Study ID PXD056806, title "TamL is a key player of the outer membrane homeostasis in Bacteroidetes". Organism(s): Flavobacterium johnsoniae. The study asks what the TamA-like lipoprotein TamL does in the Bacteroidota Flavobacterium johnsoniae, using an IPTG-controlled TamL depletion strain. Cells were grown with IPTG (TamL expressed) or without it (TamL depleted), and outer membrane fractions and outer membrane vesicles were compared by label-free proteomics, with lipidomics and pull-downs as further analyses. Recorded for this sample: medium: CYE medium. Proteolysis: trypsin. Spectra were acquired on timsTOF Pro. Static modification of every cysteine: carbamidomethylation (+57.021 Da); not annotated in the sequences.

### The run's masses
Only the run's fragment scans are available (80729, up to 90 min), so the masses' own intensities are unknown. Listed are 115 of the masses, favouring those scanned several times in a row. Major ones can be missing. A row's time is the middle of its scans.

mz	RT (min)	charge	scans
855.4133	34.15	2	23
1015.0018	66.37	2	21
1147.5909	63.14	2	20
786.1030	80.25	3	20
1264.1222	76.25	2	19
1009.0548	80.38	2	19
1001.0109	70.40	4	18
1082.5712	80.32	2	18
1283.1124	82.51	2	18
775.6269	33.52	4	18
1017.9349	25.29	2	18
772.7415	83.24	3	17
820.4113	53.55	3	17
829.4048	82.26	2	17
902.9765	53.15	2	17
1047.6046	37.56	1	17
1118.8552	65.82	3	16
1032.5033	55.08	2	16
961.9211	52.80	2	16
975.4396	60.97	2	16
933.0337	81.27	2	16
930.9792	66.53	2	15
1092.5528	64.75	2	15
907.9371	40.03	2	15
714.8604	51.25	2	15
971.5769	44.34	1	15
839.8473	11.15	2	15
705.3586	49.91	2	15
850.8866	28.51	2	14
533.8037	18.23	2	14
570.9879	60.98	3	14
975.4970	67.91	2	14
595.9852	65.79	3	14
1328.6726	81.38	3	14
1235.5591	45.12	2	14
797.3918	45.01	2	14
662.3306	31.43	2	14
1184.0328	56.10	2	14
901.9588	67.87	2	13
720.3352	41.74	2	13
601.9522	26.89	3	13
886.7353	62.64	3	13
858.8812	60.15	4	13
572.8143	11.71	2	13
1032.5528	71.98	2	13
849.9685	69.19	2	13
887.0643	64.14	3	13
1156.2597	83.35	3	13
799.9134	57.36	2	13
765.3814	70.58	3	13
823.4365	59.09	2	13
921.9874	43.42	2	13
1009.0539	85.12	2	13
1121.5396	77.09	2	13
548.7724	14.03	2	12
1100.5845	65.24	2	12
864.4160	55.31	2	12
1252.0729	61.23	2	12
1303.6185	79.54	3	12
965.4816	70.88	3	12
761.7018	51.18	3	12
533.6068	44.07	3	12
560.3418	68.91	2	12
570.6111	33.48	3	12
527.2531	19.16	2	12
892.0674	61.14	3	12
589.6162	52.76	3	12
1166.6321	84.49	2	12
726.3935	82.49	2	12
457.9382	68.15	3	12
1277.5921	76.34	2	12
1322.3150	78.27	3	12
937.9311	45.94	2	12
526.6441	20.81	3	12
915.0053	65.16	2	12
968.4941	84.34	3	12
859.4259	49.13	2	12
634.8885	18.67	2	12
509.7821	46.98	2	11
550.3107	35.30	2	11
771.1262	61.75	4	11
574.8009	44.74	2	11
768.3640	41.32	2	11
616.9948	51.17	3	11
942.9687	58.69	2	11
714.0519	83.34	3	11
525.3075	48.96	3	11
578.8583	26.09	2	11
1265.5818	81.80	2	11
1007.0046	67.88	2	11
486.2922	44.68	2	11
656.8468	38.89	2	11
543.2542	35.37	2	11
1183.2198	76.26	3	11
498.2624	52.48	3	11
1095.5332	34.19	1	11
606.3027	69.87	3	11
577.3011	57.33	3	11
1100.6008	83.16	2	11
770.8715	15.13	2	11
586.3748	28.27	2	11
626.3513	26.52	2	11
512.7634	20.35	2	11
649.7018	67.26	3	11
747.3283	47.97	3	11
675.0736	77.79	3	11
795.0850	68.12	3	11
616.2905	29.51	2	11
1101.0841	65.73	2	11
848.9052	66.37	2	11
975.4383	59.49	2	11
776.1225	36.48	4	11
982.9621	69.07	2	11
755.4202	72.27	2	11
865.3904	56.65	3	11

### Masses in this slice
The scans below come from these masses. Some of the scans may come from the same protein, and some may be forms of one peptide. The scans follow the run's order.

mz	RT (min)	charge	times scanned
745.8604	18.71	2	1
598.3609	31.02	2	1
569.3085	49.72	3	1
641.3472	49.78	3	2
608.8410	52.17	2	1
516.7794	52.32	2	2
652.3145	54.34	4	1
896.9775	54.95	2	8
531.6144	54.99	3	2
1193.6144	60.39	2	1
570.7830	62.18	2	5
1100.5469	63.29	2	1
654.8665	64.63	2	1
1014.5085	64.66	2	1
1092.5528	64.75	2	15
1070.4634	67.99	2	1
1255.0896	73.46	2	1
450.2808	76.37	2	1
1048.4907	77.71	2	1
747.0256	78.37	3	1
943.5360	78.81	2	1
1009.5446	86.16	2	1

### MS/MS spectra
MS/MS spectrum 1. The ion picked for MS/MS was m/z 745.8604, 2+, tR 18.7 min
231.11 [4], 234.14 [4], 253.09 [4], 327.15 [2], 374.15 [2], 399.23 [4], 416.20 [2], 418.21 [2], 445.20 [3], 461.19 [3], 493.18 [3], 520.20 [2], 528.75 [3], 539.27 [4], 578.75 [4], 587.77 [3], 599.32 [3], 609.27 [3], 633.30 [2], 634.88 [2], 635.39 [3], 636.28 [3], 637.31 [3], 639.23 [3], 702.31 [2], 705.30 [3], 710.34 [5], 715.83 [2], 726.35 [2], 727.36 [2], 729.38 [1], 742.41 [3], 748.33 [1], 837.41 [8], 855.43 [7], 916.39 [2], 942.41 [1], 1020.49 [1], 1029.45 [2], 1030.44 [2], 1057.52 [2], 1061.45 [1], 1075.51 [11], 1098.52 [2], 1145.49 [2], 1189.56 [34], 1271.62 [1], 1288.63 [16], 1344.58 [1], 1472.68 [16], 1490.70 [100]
Peptide: AMVNGYQQHDLSK
Confidence in the match: almost certain, 99%
Protein: Periplasmic beta-glucosidase (Fjoh_3521, A5FE32)
Peak labels:
y(2) 234.14
b(4) 416.20
y(5) 599.32
b(6) 636.28
y(12)²⁺ 710.34
y(6) 727.36
y(7)-H2O 837.41
y(7) 855.43
b(9) 1029.45
y(9)-H2O 1057.52
y(9) 1075.51
y(10) 1189.56
y(11)-NH3 1271.62
y(11) 1288.63
b(12) 1344.58
precursor 1490.70

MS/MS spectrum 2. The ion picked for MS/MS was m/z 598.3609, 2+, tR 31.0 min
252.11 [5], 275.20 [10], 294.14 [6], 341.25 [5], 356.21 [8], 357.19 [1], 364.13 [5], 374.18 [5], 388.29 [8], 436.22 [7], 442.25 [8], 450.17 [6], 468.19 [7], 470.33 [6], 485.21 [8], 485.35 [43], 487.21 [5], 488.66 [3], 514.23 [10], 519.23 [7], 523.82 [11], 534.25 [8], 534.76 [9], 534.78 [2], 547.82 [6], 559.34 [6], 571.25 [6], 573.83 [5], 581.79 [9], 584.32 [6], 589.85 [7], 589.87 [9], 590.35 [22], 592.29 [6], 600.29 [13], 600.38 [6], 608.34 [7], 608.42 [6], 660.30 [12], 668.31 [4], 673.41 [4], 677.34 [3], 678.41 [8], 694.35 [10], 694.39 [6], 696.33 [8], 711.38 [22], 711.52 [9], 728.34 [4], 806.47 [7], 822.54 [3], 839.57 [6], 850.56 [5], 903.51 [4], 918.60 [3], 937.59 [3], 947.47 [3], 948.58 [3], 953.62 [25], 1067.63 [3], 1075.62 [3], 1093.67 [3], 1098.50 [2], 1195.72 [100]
Peptide: NQNQLLPLKK
Confidence in the match: almost certain, 99%
Protein: Periplasmic beta-glucosidase (Fjoh_3521, A5FE32)
Peak labels:
y(3) 388.29
b(4)-NH3 468.19
b(4) 485.21
y(4) 485.35
precursor-NH3²⁺ 589.85
b(6)-NH3 694.35
b(6) 711.38
y(6) 711.52
y(7)-NH3 822.54
y(7) 839.57
b(8)-H2O 903.51
y(8) 953.62
precursor 1195.72

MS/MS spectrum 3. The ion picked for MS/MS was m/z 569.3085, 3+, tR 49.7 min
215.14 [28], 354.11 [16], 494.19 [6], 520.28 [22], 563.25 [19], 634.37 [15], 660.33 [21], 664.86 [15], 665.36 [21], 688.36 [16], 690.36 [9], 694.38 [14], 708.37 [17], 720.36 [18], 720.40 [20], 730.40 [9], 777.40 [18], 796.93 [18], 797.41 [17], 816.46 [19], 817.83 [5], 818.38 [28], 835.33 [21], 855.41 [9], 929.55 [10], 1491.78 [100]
Peptide: LTYAAQELKGDELVR
Confidence in the match: almost certain, 99%
Protein: SusC-like TonB-dependent receptor (Fjoh_4559, A5FB67)
Peak labels:
b(2) 215.14
b(5) 520.28
b(12)²⁺ 660.33
y(12)²⁺ 664.86
y(12)²⁺+i 665.36
y(6) 688.36
b(13)-NH3²⁺ 708.37
y(14)²⁺ 796.93
y(7) 816.46
y(8) 929.55
y(13) 1491.78

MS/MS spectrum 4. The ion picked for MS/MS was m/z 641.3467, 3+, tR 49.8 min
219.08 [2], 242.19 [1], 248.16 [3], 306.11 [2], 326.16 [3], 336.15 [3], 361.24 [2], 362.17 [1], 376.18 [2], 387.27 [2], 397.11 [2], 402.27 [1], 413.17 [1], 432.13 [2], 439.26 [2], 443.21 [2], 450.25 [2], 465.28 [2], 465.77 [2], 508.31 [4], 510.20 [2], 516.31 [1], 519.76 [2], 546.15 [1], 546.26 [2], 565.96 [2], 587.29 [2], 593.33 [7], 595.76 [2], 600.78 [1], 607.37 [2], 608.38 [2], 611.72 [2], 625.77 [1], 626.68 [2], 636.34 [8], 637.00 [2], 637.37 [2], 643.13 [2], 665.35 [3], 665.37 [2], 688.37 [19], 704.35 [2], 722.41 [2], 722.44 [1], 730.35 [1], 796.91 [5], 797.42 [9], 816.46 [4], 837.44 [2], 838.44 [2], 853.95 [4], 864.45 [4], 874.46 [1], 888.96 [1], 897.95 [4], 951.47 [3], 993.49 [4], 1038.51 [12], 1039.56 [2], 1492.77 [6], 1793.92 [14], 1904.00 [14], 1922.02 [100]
Peptide: KSLTYAAQ[Deamidated]ELKGDELVR
Confidence in the match: highly likely, 95%
Protein: SusC-like TonB-dependent receptor (Fjoh_4559, A5FB67)
Peak labels:
y(3) 387.27
internal AQ[Deamidated]EL 443.21
y(4) 516.31
b(5) 593.33
y(12)²⁺ 665.35
y(6) 688.37
y(14)²⁺ 797.42
y(7) 816.46
y(15)²⁺ 853.95
b(8) 864.45
b(16)²⁺ 874.46
y(16)-NH3²⁺ 888.96
b(9) 993.49
y(13) 1492.77
y(16) 1793.92
precursor 1922.02

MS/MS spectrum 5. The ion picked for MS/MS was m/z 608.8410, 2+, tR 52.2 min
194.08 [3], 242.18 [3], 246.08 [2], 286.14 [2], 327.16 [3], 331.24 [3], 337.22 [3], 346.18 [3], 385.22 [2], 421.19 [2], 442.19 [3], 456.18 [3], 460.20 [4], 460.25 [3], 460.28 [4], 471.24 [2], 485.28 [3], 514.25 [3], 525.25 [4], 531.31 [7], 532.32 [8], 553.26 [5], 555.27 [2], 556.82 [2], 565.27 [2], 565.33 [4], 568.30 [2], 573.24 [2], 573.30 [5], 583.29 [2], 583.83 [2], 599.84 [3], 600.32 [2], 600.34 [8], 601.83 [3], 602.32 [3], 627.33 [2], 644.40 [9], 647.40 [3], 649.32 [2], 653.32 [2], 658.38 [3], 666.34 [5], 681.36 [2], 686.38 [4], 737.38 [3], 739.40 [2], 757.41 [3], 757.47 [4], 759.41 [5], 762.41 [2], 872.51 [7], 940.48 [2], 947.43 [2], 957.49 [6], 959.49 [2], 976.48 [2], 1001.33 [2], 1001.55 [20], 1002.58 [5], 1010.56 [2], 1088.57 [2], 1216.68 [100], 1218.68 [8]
Peptide: SKEDLLAEALK
Confidence in the match: almost certain, 99%
Protein: Periplasmic beta-glucosidase (Fjoh_3521, A5FE32)
Peak labels:
b(3)-H2O 327.16
y(3) 331.24
b(4)-H2O 442.19
b(4) 460.20
y(4) 460.28
y(5) 531.31
b(5)-H2O 555.27
y(10)-NH3²⁺ 556.82
y(10)²⁺ 565.33
b(5) 573.30
precursor-H2O²⁺ 599.84
precursor-NH3²⁺ 600.32
y(6) 644.40
a(6) 658.38
b(6) 686.38
b(7)-H2O 739.40
b(7) 757.41
y(7) 757.47
y(8) 872.51
b(9)-NH3 940.48
b(9) 957.49
y(9) 1001.55
precursor 1216.68

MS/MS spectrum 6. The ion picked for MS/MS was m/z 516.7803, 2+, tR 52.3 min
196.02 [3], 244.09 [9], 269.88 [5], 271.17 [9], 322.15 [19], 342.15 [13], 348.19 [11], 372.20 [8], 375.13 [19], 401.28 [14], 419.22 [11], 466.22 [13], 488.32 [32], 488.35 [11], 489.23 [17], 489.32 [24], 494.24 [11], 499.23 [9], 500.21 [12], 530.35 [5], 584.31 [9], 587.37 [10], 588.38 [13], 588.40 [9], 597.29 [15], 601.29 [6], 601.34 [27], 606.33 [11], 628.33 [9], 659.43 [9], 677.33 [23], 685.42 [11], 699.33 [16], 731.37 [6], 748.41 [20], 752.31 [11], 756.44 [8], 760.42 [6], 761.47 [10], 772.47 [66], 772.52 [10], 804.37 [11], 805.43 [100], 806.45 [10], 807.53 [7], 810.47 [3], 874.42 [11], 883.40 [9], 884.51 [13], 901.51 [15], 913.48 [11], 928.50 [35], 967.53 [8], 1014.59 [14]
Peptide: MENAVSLLR
Confidence in the match: almost certain, 98%
Protein: Periplasmic beta-glucosidase (Fjoh_3521, A5FE32)
Peak labels:
y(2)-NH3 271.17
b(3) 375.13
y(3) 401.28
y(4) 488.32
y(7) 772.47
y(8) 901.51

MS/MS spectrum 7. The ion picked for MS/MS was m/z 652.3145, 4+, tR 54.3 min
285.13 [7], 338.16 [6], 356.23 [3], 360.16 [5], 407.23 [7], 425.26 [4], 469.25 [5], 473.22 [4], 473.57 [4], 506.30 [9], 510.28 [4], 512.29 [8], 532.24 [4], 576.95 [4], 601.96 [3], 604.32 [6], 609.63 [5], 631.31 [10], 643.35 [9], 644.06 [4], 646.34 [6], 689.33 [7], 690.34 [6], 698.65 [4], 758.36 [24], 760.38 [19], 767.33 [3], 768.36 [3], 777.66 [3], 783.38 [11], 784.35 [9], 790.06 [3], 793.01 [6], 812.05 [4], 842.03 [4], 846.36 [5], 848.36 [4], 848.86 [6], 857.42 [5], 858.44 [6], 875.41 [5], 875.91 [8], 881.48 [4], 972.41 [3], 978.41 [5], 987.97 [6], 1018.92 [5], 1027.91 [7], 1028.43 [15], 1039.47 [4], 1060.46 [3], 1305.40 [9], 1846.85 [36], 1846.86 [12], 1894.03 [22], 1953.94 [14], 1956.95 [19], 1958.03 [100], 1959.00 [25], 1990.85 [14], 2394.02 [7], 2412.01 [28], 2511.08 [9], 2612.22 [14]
Peptide: HFALYGAPEGGRDYNTVDMSHIR
Confidence in the match: highly likely, 90%
Protein: Periplasmic beta-glucosidase (Fjoh_3521, A5FE32)
Peak labels:
b(2) 285.13
b(3)-H2O 338.16
y(3) 425.26
b(4) 469.25
y(4) 512.29
b(6) 689.33
y(6) 758.36
b(7) 760.38
b(8) 857.42
b(16)²⁺ 875.41
b(16)²⁺+i 875.91
y(18)²⁺ 987.97
b(19)-NH3²⁺ 1039.47
y(16) 1846.85

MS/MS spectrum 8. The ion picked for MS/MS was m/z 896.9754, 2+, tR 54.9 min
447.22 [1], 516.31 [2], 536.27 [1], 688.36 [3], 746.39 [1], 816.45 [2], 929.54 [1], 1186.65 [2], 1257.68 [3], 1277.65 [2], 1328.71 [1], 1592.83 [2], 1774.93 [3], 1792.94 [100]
Relative to scan 3, the neutral mass is about 87.03 Da heavier. Recurring here: that scan's y(6), y(7) and y(8).
Peptide: SLTYAAQELKGDELVR
Confidence in the match: almost certain, 99%
Protein: SusC-like TonB-dependent receptor (Fjoh_4559, A5FB67)
Peak labels:
b(4)-H2O 447.22
y(4) 516.31
b(5) 536.27
y(6) 688.36
y(13)²⁺ 746.39
y(7) 816.45
y(8) 929.54
y(10) 1186.65
y(11) 1257.68
b(12) 1277.65
y(12) 1328.71
y(14) 1592.83
precursor 1792.94

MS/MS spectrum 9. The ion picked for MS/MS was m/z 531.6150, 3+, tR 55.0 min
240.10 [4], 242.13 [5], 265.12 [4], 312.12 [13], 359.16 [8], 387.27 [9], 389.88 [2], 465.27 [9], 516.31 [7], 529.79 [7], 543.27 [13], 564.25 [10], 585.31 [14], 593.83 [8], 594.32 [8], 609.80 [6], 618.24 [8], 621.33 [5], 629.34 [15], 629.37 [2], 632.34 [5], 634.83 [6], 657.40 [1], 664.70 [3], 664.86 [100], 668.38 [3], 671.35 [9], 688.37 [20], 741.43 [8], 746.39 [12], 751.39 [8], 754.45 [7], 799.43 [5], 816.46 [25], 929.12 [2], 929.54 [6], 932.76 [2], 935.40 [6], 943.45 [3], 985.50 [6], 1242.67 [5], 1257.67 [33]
Compared with scan 3, the neutral mass is about 113.08 Da lighter. Recurring here: that scan's y(6), y(7), y(8) and y(12)²⁺.
Peptide: TYAAQELKGDELVR
Confidence in the match: almost certain, 99%
Protein: SusC-like TonB-dependent receptor (Fjoh_4559, A5FB67)
Peak labels:
b(2) 265.12
y(3) 387.27
y(8)²⁺ 465.27
y(4) 516.31
y(9)²⁺ 529.79
y(10)-NH3²⁺ 585.31
y(10)²⁺ 593.83
y(11)²⁺ 629.34
y(12)²⁺ 664.86
y(6) 688.37
y(13)²⁺ 746.39
y(7)-NH3 799.43
y(7) 816.46
y(8) 929.54
y(11) 1257.67

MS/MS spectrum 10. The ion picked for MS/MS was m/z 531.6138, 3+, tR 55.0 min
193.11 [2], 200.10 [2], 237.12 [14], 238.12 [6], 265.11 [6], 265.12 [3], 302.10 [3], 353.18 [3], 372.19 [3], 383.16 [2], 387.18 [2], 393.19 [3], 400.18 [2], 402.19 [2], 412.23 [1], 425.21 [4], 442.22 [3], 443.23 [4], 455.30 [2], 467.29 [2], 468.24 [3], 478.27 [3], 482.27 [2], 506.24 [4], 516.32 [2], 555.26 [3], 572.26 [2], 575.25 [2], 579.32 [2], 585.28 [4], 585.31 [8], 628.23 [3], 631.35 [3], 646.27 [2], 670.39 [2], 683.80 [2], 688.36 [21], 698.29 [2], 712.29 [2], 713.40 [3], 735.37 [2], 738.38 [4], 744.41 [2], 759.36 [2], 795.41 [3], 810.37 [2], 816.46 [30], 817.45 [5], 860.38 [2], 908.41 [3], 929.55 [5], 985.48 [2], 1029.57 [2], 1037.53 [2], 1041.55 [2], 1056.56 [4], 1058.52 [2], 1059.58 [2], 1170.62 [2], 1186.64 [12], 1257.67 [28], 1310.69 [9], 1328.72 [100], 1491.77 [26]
The same precursor as scan 9 and at about the same time. The peaks in common include that scan's b(2), y(4), y(6), y(7), y(8) and y(11).
Peptide: TYAAQELKGDELVR
Confidence in the match: almost certain, 99%
Protein: SusC-like TonB-dependent receptor (Fjoh_4559, A5FB67)
Peak labels:
internal AQ 200.10
a(2) 237.12
b(2) 265.12
internal GDE 302.10
internal AAQE 400.18
y(4) 516.32
y(10)-NH3²⁺ 585.31
y(5) 631.35
b(6)-H2O 646.27
y(6) 688.36
b(7)-H2O 759.36
y(7) 816.46
y(8) 929.55
y(9)-NH3 1041.55
y(10) 1186.64
y(11) 1257.67
y(12)-H2O 1310.69
y(12) 1328.72
y(13) 1491.77

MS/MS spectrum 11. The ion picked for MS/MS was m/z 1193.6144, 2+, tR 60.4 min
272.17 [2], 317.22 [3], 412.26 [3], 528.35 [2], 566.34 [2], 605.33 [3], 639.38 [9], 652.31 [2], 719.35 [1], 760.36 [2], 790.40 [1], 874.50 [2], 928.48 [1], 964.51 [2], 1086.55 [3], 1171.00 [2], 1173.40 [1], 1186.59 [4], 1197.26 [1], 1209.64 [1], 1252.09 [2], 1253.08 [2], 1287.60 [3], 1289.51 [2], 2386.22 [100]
Peptide: LGQLNLPTSGDITTGQANSSNVAK
Confidence in the match: highly likely, 90%
Protein: Periplasmic beta-glucosidase (Fjoh_3521, A5FE32)
Peak labels:
y(3) 317.22
b(4) 412.26
y(6) 605.33
b(6) 639.38
y(8) 790.40
b(10)-NH3 964.51
b(12) 1209.64
precursor 2386.22

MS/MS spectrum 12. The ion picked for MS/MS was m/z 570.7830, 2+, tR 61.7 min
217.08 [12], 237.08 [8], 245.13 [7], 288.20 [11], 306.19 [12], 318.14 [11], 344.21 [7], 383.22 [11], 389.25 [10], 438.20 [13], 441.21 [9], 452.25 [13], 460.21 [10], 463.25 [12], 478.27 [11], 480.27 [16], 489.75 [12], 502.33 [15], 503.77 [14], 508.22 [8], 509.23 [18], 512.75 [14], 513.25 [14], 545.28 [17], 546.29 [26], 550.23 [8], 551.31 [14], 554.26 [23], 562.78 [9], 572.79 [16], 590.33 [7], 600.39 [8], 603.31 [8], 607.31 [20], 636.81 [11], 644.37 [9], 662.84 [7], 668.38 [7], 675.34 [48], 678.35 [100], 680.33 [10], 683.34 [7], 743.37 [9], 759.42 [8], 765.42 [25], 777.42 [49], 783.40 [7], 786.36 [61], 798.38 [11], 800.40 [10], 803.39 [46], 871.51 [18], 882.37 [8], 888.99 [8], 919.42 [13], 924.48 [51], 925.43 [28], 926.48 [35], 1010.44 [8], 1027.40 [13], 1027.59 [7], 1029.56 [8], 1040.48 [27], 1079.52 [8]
Peptide: SEFVAELMSK
Confidence in the match: almost certain, 99%
Protein: Periplasmic beta-glucosidase (Fjoh_3521, A5FE32)
Peak labels:
y(4) 478.27
y(5) 607.31
y(6) 678.35
y(7) 777.42
y(8) 924.48

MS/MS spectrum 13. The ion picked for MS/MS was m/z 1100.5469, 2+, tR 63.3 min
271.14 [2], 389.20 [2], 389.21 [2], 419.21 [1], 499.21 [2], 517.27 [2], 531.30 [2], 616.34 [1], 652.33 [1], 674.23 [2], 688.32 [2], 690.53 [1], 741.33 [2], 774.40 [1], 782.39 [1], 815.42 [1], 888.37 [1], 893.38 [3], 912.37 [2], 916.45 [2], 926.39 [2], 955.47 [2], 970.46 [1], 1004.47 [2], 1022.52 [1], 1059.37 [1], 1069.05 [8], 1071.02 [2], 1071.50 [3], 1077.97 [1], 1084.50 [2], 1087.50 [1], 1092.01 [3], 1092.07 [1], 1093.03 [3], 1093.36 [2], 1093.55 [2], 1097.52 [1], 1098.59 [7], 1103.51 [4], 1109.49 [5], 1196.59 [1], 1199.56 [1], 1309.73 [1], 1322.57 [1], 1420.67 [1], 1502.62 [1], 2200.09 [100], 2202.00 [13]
Peptide: GVITDSDGM[Oxidation]PLPGASVAVQGGQK
Confidence in the match: highly likely, 90%
Protein: SusC-like TonB-dependent receptor (Fjoh_4559, A5FB67)
Peak labels:
y(4) 389.21
y(5) 517.27
y(6) 616.34
b(7) 688.32
y(21)²⁺ 1022.52
b(11)-H2O 1084.50
y(12) 1098.59
b(12) 1199.56
precursor 2200.09
Looks chimeric with: GVNFIAGDETVQSTSYEINR [z=2] - b(3) 271.14, b(10) 1004.47, y(9) 1097.52, y(10) 1196.59

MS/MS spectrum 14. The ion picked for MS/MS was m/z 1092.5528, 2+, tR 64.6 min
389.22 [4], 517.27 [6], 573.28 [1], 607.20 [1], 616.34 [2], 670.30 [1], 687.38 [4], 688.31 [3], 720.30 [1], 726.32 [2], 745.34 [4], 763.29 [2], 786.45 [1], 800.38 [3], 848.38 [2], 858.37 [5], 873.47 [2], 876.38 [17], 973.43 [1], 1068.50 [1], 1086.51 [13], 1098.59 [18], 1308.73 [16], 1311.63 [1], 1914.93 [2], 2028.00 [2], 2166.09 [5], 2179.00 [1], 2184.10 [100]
Against scan 13, the neutral mass is about 15.99 Da lighter. Shared peaks include scan 13's b(7), y(4), y(5), y(6) and y(12).
Peptide: GVITDSDGMPLPGASVAVQGGQK
Confidence in the match: almost certain, 99%
Protein: SusC-like TonB-dependent receptor (Fjoh_4559, A5FB67)
Peak labels:
y(4) 389.22
y(5) 517.27
b(6) 573.28
y(6) 616.34
b(7)-H2O 670.30
y(7) 687.38
b(7) 688.31
b(8) 745.34
y(8) 786.45
a(9) 848.38
b(9)-H2O 858.37
y(9) 873.47
b(9) 876.38
b(10) 973.43
b(11)-H2O 1068.50
b(11) 1086.51
y(12) 1098.59
y(14) 1308.73
b(14) 1311.63
y(20) 1914.93
y(21) 2028.00
precursor 2184.10

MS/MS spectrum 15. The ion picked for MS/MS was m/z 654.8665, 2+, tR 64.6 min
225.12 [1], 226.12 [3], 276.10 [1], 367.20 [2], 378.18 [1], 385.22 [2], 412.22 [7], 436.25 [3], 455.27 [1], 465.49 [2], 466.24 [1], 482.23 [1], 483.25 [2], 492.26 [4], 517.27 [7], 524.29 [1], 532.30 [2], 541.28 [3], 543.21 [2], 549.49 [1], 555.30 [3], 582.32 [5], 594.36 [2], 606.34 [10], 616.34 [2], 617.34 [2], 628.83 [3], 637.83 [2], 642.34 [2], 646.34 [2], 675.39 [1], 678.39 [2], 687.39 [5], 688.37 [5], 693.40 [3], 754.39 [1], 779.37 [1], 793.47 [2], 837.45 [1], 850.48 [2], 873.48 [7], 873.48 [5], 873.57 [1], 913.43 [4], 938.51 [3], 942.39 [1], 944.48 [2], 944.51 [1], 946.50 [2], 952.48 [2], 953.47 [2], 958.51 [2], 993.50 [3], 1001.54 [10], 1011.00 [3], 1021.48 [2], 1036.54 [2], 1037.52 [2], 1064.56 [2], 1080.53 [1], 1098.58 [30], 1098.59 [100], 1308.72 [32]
Against scan 14, this peptide measures about 875.37 Da lighter. Recurring here: that scan's y(5), y(6), y(7), y(9) and y(12). Shifted by that mass: scan 14's b(14) to 436.25 (b(5) here).
Peptide: PLPGASVAVQGGQK
Confidence in the match: almost certain, 99%
Protein: SusC-like TonB-dependent receptor (Fjoh_4559, A5FB67)
Peak labels:
internal PGA 226.12
y(8)-NH3²⁺ 385.22
internal PGASV 412.22
b(5) 436.25
y(11)-H2O²⁺ 492.26
y(5) 517.27
y(12)-NH3²⁺ 541.28
y(13)²⁺ 606.34
y(6) 616.34
b(8)-H2O 675.39
y(7) 687.39
b(8) 693.40
y(9) 873.48
y(10) 944.51
y(11) 1001.54
y(12) 1098.59

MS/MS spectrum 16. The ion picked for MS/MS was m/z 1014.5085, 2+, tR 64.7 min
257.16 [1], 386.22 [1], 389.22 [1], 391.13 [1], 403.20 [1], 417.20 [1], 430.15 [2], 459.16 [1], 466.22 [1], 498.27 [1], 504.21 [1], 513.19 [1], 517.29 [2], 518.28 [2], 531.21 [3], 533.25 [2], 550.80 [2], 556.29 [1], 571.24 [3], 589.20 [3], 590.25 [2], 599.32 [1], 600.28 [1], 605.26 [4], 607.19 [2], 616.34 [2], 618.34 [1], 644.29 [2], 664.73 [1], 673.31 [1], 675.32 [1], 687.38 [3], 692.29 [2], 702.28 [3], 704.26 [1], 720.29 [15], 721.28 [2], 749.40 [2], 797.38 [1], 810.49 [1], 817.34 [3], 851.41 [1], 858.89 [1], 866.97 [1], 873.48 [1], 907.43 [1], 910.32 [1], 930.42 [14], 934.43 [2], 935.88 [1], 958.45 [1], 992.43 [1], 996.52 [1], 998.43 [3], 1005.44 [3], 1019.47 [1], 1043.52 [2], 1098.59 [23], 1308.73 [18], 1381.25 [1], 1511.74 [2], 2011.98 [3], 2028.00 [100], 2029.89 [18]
Compared with scan 14, the neutral mass is about 156.09 Da lighter. The peaks in common include scan 14's y(4), y(6), y(7), y(9), y(12) and y(14). Moved by the same mass: that scan's b(6) to 417.20 (b(4) here), b(9) to 720.29 (b(7) here), b(10) to 817.34 (b(8) here), b(11) to 930.42 (b(9) here).
Peptide: ITDSDGMPLPGASVAVQGGQK
Confidence in the match: almost certain, 99%
Protein: SusC-like TonB-dependent receptor (Fjoh_4559, A5FB67)
Peak labels:
y(4) 389.22
internal SDGM 391.13
b(4) 417.20
b(6)-H2O 571.24
y(6)-NH3 599.32
y(6) 616.34
y(7) 687.38
a(7) 692.29
b(7)-H2O 702.28
b(7) 720.29
b(8) 817.34
y(9) 873.48
y(19)²⁺ 907.43
b(9) 930.42
y(12) 1098.59
y(14) 1308.73
b(16) 1511.74
precursor 2028.00

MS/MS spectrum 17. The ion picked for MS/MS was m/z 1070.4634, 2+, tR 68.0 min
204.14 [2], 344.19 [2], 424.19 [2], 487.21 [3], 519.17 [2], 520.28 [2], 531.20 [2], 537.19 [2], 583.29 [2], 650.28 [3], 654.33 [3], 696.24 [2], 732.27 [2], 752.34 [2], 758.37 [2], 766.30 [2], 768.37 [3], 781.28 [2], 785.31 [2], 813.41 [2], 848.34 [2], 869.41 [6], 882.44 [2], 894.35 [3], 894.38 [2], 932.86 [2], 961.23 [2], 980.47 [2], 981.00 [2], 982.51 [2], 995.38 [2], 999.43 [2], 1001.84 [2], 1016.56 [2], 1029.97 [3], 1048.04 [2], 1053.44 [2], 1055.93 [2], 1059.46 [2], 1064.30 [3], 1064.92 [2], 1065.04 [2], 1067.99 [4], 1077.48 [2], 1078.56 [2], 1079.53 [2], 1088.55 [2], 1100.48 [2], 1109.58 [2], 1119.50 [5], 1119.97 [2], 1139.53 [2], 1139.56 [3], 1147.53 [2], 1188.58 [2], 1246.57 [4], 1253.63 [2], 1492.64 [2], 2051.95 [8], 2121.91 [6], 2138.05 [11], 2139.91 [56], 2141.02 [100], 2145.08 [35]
Peptide: GSNLDYDETFETNATMFGK
Confidence in the match: highly likely, 90%
Protein: Periplasmic beta-glucosidase (Fjoh_3521, A5FE32)
Peak labels:
y(2) 204.14
b(5) 487.21
y(5) 583.29
b(6) 650.28
y(6) 654.33
y(7) 768.37
y(8) 869.41
b(8) 894.35
b(9) 995.38
y(11) 1246.57
precursor 2139.91

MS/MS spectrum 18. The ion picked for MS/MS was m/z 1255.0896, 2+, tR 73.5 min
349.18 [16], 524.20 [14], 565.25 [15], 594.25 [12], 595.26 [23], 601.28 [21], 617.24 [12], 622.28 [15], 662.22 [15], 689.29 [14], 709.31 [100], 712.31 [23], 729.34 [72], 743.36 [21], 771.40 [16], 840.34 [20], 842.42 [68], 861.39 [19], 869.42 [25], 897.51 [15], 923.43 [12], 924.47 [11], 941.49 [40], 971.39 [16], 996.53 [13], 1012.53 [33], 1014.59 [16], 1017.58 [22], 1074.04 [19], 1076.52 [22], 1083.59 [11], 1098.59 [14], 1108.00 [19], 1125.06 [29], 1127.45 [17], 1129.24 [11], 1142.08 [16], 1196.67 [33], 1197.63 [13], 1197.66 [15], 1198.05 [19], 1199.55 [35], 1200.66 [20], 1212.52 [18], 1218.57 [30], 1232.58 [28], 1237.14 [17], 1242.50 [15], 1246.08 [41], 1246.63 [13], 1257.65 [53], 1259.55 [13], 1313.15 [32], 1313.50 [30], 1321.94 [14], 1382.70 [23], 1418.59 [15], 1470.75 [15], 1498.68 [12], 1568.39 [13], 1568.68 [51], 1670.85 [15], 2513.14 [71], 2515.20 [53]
Peptide: VAEQSDVIVAALGESAEMSGESSSR
Confidence in the match: highly likely, 90%
Protein: Periplasmic beta-glucosidase (Fjoh_3521, A5FE32)
Peak labels:
y(3) 349.18
y(5) 565.25
y(6) 622.28
y(7) 709.31
b(7)-NH3 712.31
b(7) 729.34
y(8) 840.34
b(8) 842.42
b(9)-NH3 924.47
b(9) 941.49
b(10) 1012.53
y(11) 1127.45
b(12) 1196.67
precursor-H2O²⁺ 1246.08
b(14) 1382.70
y(16) 1568.68

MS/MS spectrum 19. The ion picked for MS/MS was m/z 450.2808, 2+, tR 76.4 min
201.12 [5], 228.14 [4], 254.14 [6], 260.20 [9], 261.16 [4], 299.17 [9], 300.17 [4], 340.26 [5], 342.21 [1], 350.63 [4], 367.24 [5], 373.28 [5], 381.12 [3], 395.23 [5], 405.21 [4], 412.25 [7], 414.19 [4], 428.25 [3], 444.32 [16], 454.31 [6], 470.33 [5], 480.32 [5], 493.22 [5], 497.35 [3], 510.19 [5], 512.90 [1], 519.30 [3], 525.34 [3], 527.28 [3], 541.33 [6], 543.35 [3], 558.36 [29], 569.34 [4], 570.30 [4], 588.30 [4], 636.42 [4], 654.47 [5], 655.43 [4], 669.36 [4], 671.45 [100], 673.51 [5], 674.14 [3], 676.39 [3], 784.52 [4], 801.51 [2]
Peptide: DLLNALLK
Confidence in the match: almost certain, 99%
Protein: Periplasmic beta-glucosidase (Fjoh_3521, A5FE32)
Peak labels:
a(2) 201.12
internal LN 228.14
y(2) 260.20
internal LNA 299.17
y(3) 373.28
internal LLNA 412.25
y(4) 444.32
b(5) 527.28
y(5)-NH3 541.33
y(5) 558.36
y(6) 671.45
y(7) 784.52

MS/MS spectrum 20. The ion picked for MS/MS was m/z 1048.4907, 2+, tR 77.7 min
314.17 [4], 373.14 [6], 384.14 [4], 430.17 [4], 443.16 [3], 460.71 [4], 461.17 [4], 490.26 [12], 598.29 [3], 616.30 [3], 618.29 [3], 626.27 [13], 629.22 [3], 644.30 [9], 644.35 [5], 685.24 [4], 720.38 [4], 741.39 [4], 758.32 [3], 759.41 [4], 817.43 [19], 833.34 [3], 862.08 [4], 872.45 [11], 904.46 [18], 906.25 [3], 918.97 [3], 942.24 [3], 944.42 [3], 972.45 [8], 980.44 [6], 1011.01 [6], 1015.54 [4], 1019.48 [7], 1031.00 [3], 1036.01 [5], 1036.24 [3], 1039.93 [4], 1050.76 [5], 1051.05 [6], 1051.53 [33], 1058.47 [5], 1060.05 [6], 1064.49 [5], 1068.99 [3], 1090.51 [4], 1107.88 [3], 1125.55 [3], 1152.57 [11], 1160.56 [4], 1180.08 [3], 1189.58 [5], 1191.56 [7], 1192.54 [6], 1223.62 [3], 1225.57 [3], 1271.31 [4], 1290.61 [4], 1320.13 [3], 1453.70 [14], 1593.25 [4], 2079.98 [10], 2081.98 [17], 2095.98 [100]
Peptide: EASADGINWTFSPMVDISR
Confidence in the match: highly likely, 90%
Protein: Periplasmic beta-glucosidase (Fjoh_3521, A5FE32)
Peak labels:
y(4) 490.26
b(7)-H2O 626.27
b(7) 644.30
y(6) 720.38
b(8) 758.32
y(7) 817.43
y(8) 904.46
b(9) 944.42
y(9) 1051.53
y(10) 1152.57
b(11) 1192.54
precursor 2095.98

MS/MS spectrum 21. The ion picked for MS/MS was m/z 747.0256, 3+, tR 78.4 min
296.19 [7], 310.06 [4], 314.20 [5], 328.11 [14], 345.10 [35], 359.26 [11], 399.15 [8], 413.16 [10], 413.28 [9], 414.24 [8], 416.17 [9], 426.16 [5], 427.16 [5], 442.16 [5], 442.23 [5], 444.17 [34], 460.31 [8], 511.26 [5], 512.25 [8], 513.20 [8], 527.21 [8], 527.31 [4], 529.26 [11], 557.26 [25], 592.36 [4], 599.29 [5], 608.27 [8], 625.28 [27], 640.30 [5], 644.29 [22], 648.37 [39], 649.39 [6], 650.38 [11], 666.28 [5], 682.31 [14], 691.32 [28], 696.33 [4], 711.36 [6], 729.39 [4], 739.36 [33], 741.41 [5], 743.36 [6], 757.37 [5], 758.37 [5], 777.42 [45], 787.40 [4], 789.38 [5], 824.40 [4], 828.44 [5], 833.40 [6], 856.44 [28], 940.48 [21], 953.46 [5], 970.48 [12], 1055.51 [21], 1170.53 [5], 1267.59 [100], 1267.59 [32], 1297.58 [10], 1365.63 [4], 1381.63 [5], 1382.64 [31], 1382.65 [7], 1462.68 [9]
Peptide: DGGDTVSLINPDDYEGMTVLK
Confidence in the match: more likely than not, 80%
Other contenders: DGGDVTSLINPDDYEGMTVLK (less likely, 10%)
Two adjacent residues could be the other way round.
Protein: a variant or close relative of SusC-like TonB-dependent receptor (Fjoh_4559, A5FB67), if the peptide is right
Peak labels, taking the likeliest candidate:
internal SLI-H2O 296.19
internal SLI 314.20
internal PDD 328.11
b(4) 345.10
y(3) 359.26
internal VSLI 413.28
internal NPDD 442.16
y(4) 460.31
b(6)-H2O 527.21
y(6) 648.37
y(12)-H2O²⁺ 682.31
y(12)²⁺ 691.32
y(7) 777.42
y(8) 940.48
y(9) 1055.51
y(10) 1170.53
y(11) 1267.59
y(12) 1381.63
y(12)+i 1382.65

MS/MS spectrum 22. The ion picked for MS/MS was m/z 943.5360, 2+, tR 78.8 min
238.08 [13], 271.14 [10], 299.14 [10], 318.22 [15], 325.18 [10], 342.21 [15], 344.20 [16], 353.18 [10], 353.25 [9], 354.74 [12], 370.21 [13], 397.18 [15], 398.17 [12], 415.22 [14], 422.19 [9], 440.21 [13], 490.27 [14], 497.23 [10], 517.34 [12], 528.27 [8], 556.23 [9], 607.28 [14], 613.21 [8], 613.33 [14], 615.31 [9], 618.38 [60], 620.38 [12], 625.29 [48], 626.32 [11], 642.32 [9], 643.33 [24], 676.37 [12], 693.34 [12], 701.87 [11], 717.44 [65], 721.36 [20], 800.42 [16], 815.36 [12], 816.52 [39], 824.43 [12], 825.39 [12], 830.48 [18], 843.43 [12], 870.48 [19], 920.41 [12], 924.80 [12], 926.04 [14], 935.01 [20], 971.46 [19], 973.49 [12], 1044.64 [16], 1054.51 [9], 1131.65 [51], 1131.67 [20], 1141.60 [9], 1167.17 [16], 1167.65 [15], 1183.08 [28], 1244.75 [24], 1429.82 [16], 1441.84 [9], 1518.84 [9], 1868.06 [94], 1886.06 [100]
Peptide: QVAASNALSEVVVTSLGIK
Confidence in the match: almost certain, 99%
Protein: SusC-like TonB-dependent receptor (Fjoh_4559, A5FB67)
Peak labels:
a(4) 342.21
b(4)-NH3 353.18
b(4) 370.21
internal SEVV 415.22
b(5)-NH3 440.21
y(5) 517.34
y(6) 618.38
b(7)-NH3 625.29
b(7) 642.32
y(7) 717.44
y(8) 816.52
b(9)-H2O 824.43
precursor-NH3²⁺ 935.01
b(10) 971.46
y(10) 1044.64
y(11) 1131.67
y(12) 1244.75
y(14) 1429.82
precursor 1886.06

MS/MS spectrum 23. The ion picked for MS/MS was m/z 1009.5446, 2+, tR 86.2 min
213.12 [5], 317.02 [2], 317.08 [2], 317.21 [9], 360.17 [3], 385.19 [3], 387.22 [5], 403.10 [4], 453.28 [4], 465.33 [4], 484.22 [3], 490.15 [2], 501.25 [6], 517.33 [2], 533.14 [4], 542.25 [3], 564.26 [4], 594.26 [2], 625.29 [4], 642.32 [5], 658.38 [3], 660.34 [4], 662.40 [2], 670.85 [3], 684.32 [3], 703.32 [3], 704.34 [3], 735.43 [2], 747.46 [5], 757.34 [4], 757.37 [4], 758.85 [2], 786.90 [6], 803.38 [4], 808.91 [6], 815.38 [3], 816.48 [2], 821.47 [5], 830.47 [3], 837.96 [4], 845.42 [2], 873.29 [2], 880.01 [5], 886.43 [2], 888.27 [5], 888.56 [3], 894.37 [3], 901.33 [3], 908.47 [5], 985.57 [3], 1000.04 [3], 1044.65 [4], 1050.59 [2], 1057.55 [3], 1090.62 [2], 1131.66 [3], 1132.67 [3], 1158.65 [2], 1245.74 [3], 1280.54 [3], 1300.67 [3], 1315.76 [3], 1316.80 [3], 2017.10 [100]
Peptide: not identified

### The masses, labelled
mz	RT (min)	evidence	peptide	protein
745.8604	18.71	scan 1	AMVNGYQQHDLSK	Periplasmic beta-glucosidase (A5FE32)
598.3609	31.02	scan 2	NQNQLLPLKK	Periplasmic beta-glucosidase (A5FE32)
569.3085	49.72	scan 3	LTYAAQELKGDELVR	SusC-like TonB-dependent receptor (A5FB67)
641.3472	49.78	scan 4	KSLTYAAQ[Deamidated]ELKGDELVR	SusC-like TonB-dependent receptor (A5FB67)
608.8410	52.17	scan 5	SKEDLLAEALK	Periplasmic beta-glucosidase (A5FE32)
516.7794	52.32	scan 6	MENAVSLLR	Periplasmic beta-glucosidase (A5FE32)
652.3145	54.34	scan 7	HFALYGAPEGGRDYNTVDMSHIR	Periplasmic beta-glucosidase (A5FE32)
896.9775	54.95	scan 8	SLTYAAQELKGDELVR	SusC-like TonB-dependent receptor (A5FB67)
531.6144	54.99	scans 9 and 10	TYAAQELKGDELVR	SusC-like TonB-dependent receptor (A5FB67)
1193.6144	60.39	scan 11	LGQLNLPTSGDITTGQANSSNVAK	Periplasmic beta-glucosidase (A5FE32)
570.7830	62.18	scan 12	SEFVAELMSK	Periplasmic beta-glucosidase (A5FE32)
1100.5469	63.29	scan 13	GVITDSDGM[Oxidation]PLPGASVAVQGGQK	SusC-like TonB-dependent receptor (A5FB67)
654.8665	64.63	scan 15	PLPGASVAVQGGQK	SusC-like TonB-dependent receptor (A5FB67)
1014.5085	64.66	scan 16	ITDSDGMPLPGASVAVQGGQK	SusC-like TonB-dependent receptor (A5FB67)
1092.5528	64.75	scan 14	GVITDSDGMPLPGASVAVQGGQK	SusC-like TonB-dependent receptor (A5FB67)
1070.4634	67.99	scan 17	GSNLDYDETFETNATMFGK	Periplasmic beta-glucosidase (A5FE32)
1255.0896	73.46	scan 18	VAEQSDVIVAALGESAEMSGESSSR	Periplasmic beta-glucosidase (A5FE32)
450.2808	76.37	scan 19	DLLNALLK	Periplasmic beta-glucosidase (A5FE32)
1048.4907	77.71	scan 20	EASADGINWTFSPMVDISR	Periplasmic beta-glucosidase (A5FE32)
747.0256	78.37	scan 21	DGGDTVSLINPDDYEGMTVLK (uncertain)	a variant or close relative of SusC-like TonB-dependent receptor (A5FB67), if the peptide is right
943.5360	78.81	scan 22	QVAASNALSEVVVTSLGIK	SusC-like TonB-dependent receptor (A5FB67)
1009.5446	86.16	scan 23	unassigned	-

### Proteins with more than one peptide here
- Scans 1, 2, 5, 6, 7, 11, 12, 17, 18, 19 and 20: 11 peptides of Periplasmic beta-glucosidase (Fjoh_3521, A5FE32). These scans cover residues 33-42, 49-72, 147-165, 189-201, 211-233, 398-407, 434-442, 459-477, 485-520 and 531-538 of its 766 residues.
- Scans 3, 4, 8, 9, 10, 13, 14, 15, 16 and 22: 8 peptides of SusC-like TonB-dependent receptor (Fjoh_4559, A5FB67). These scans cover residues 26-48, 93-111 and 115-131 of its 1010 residues. Scan 21 may belong here too.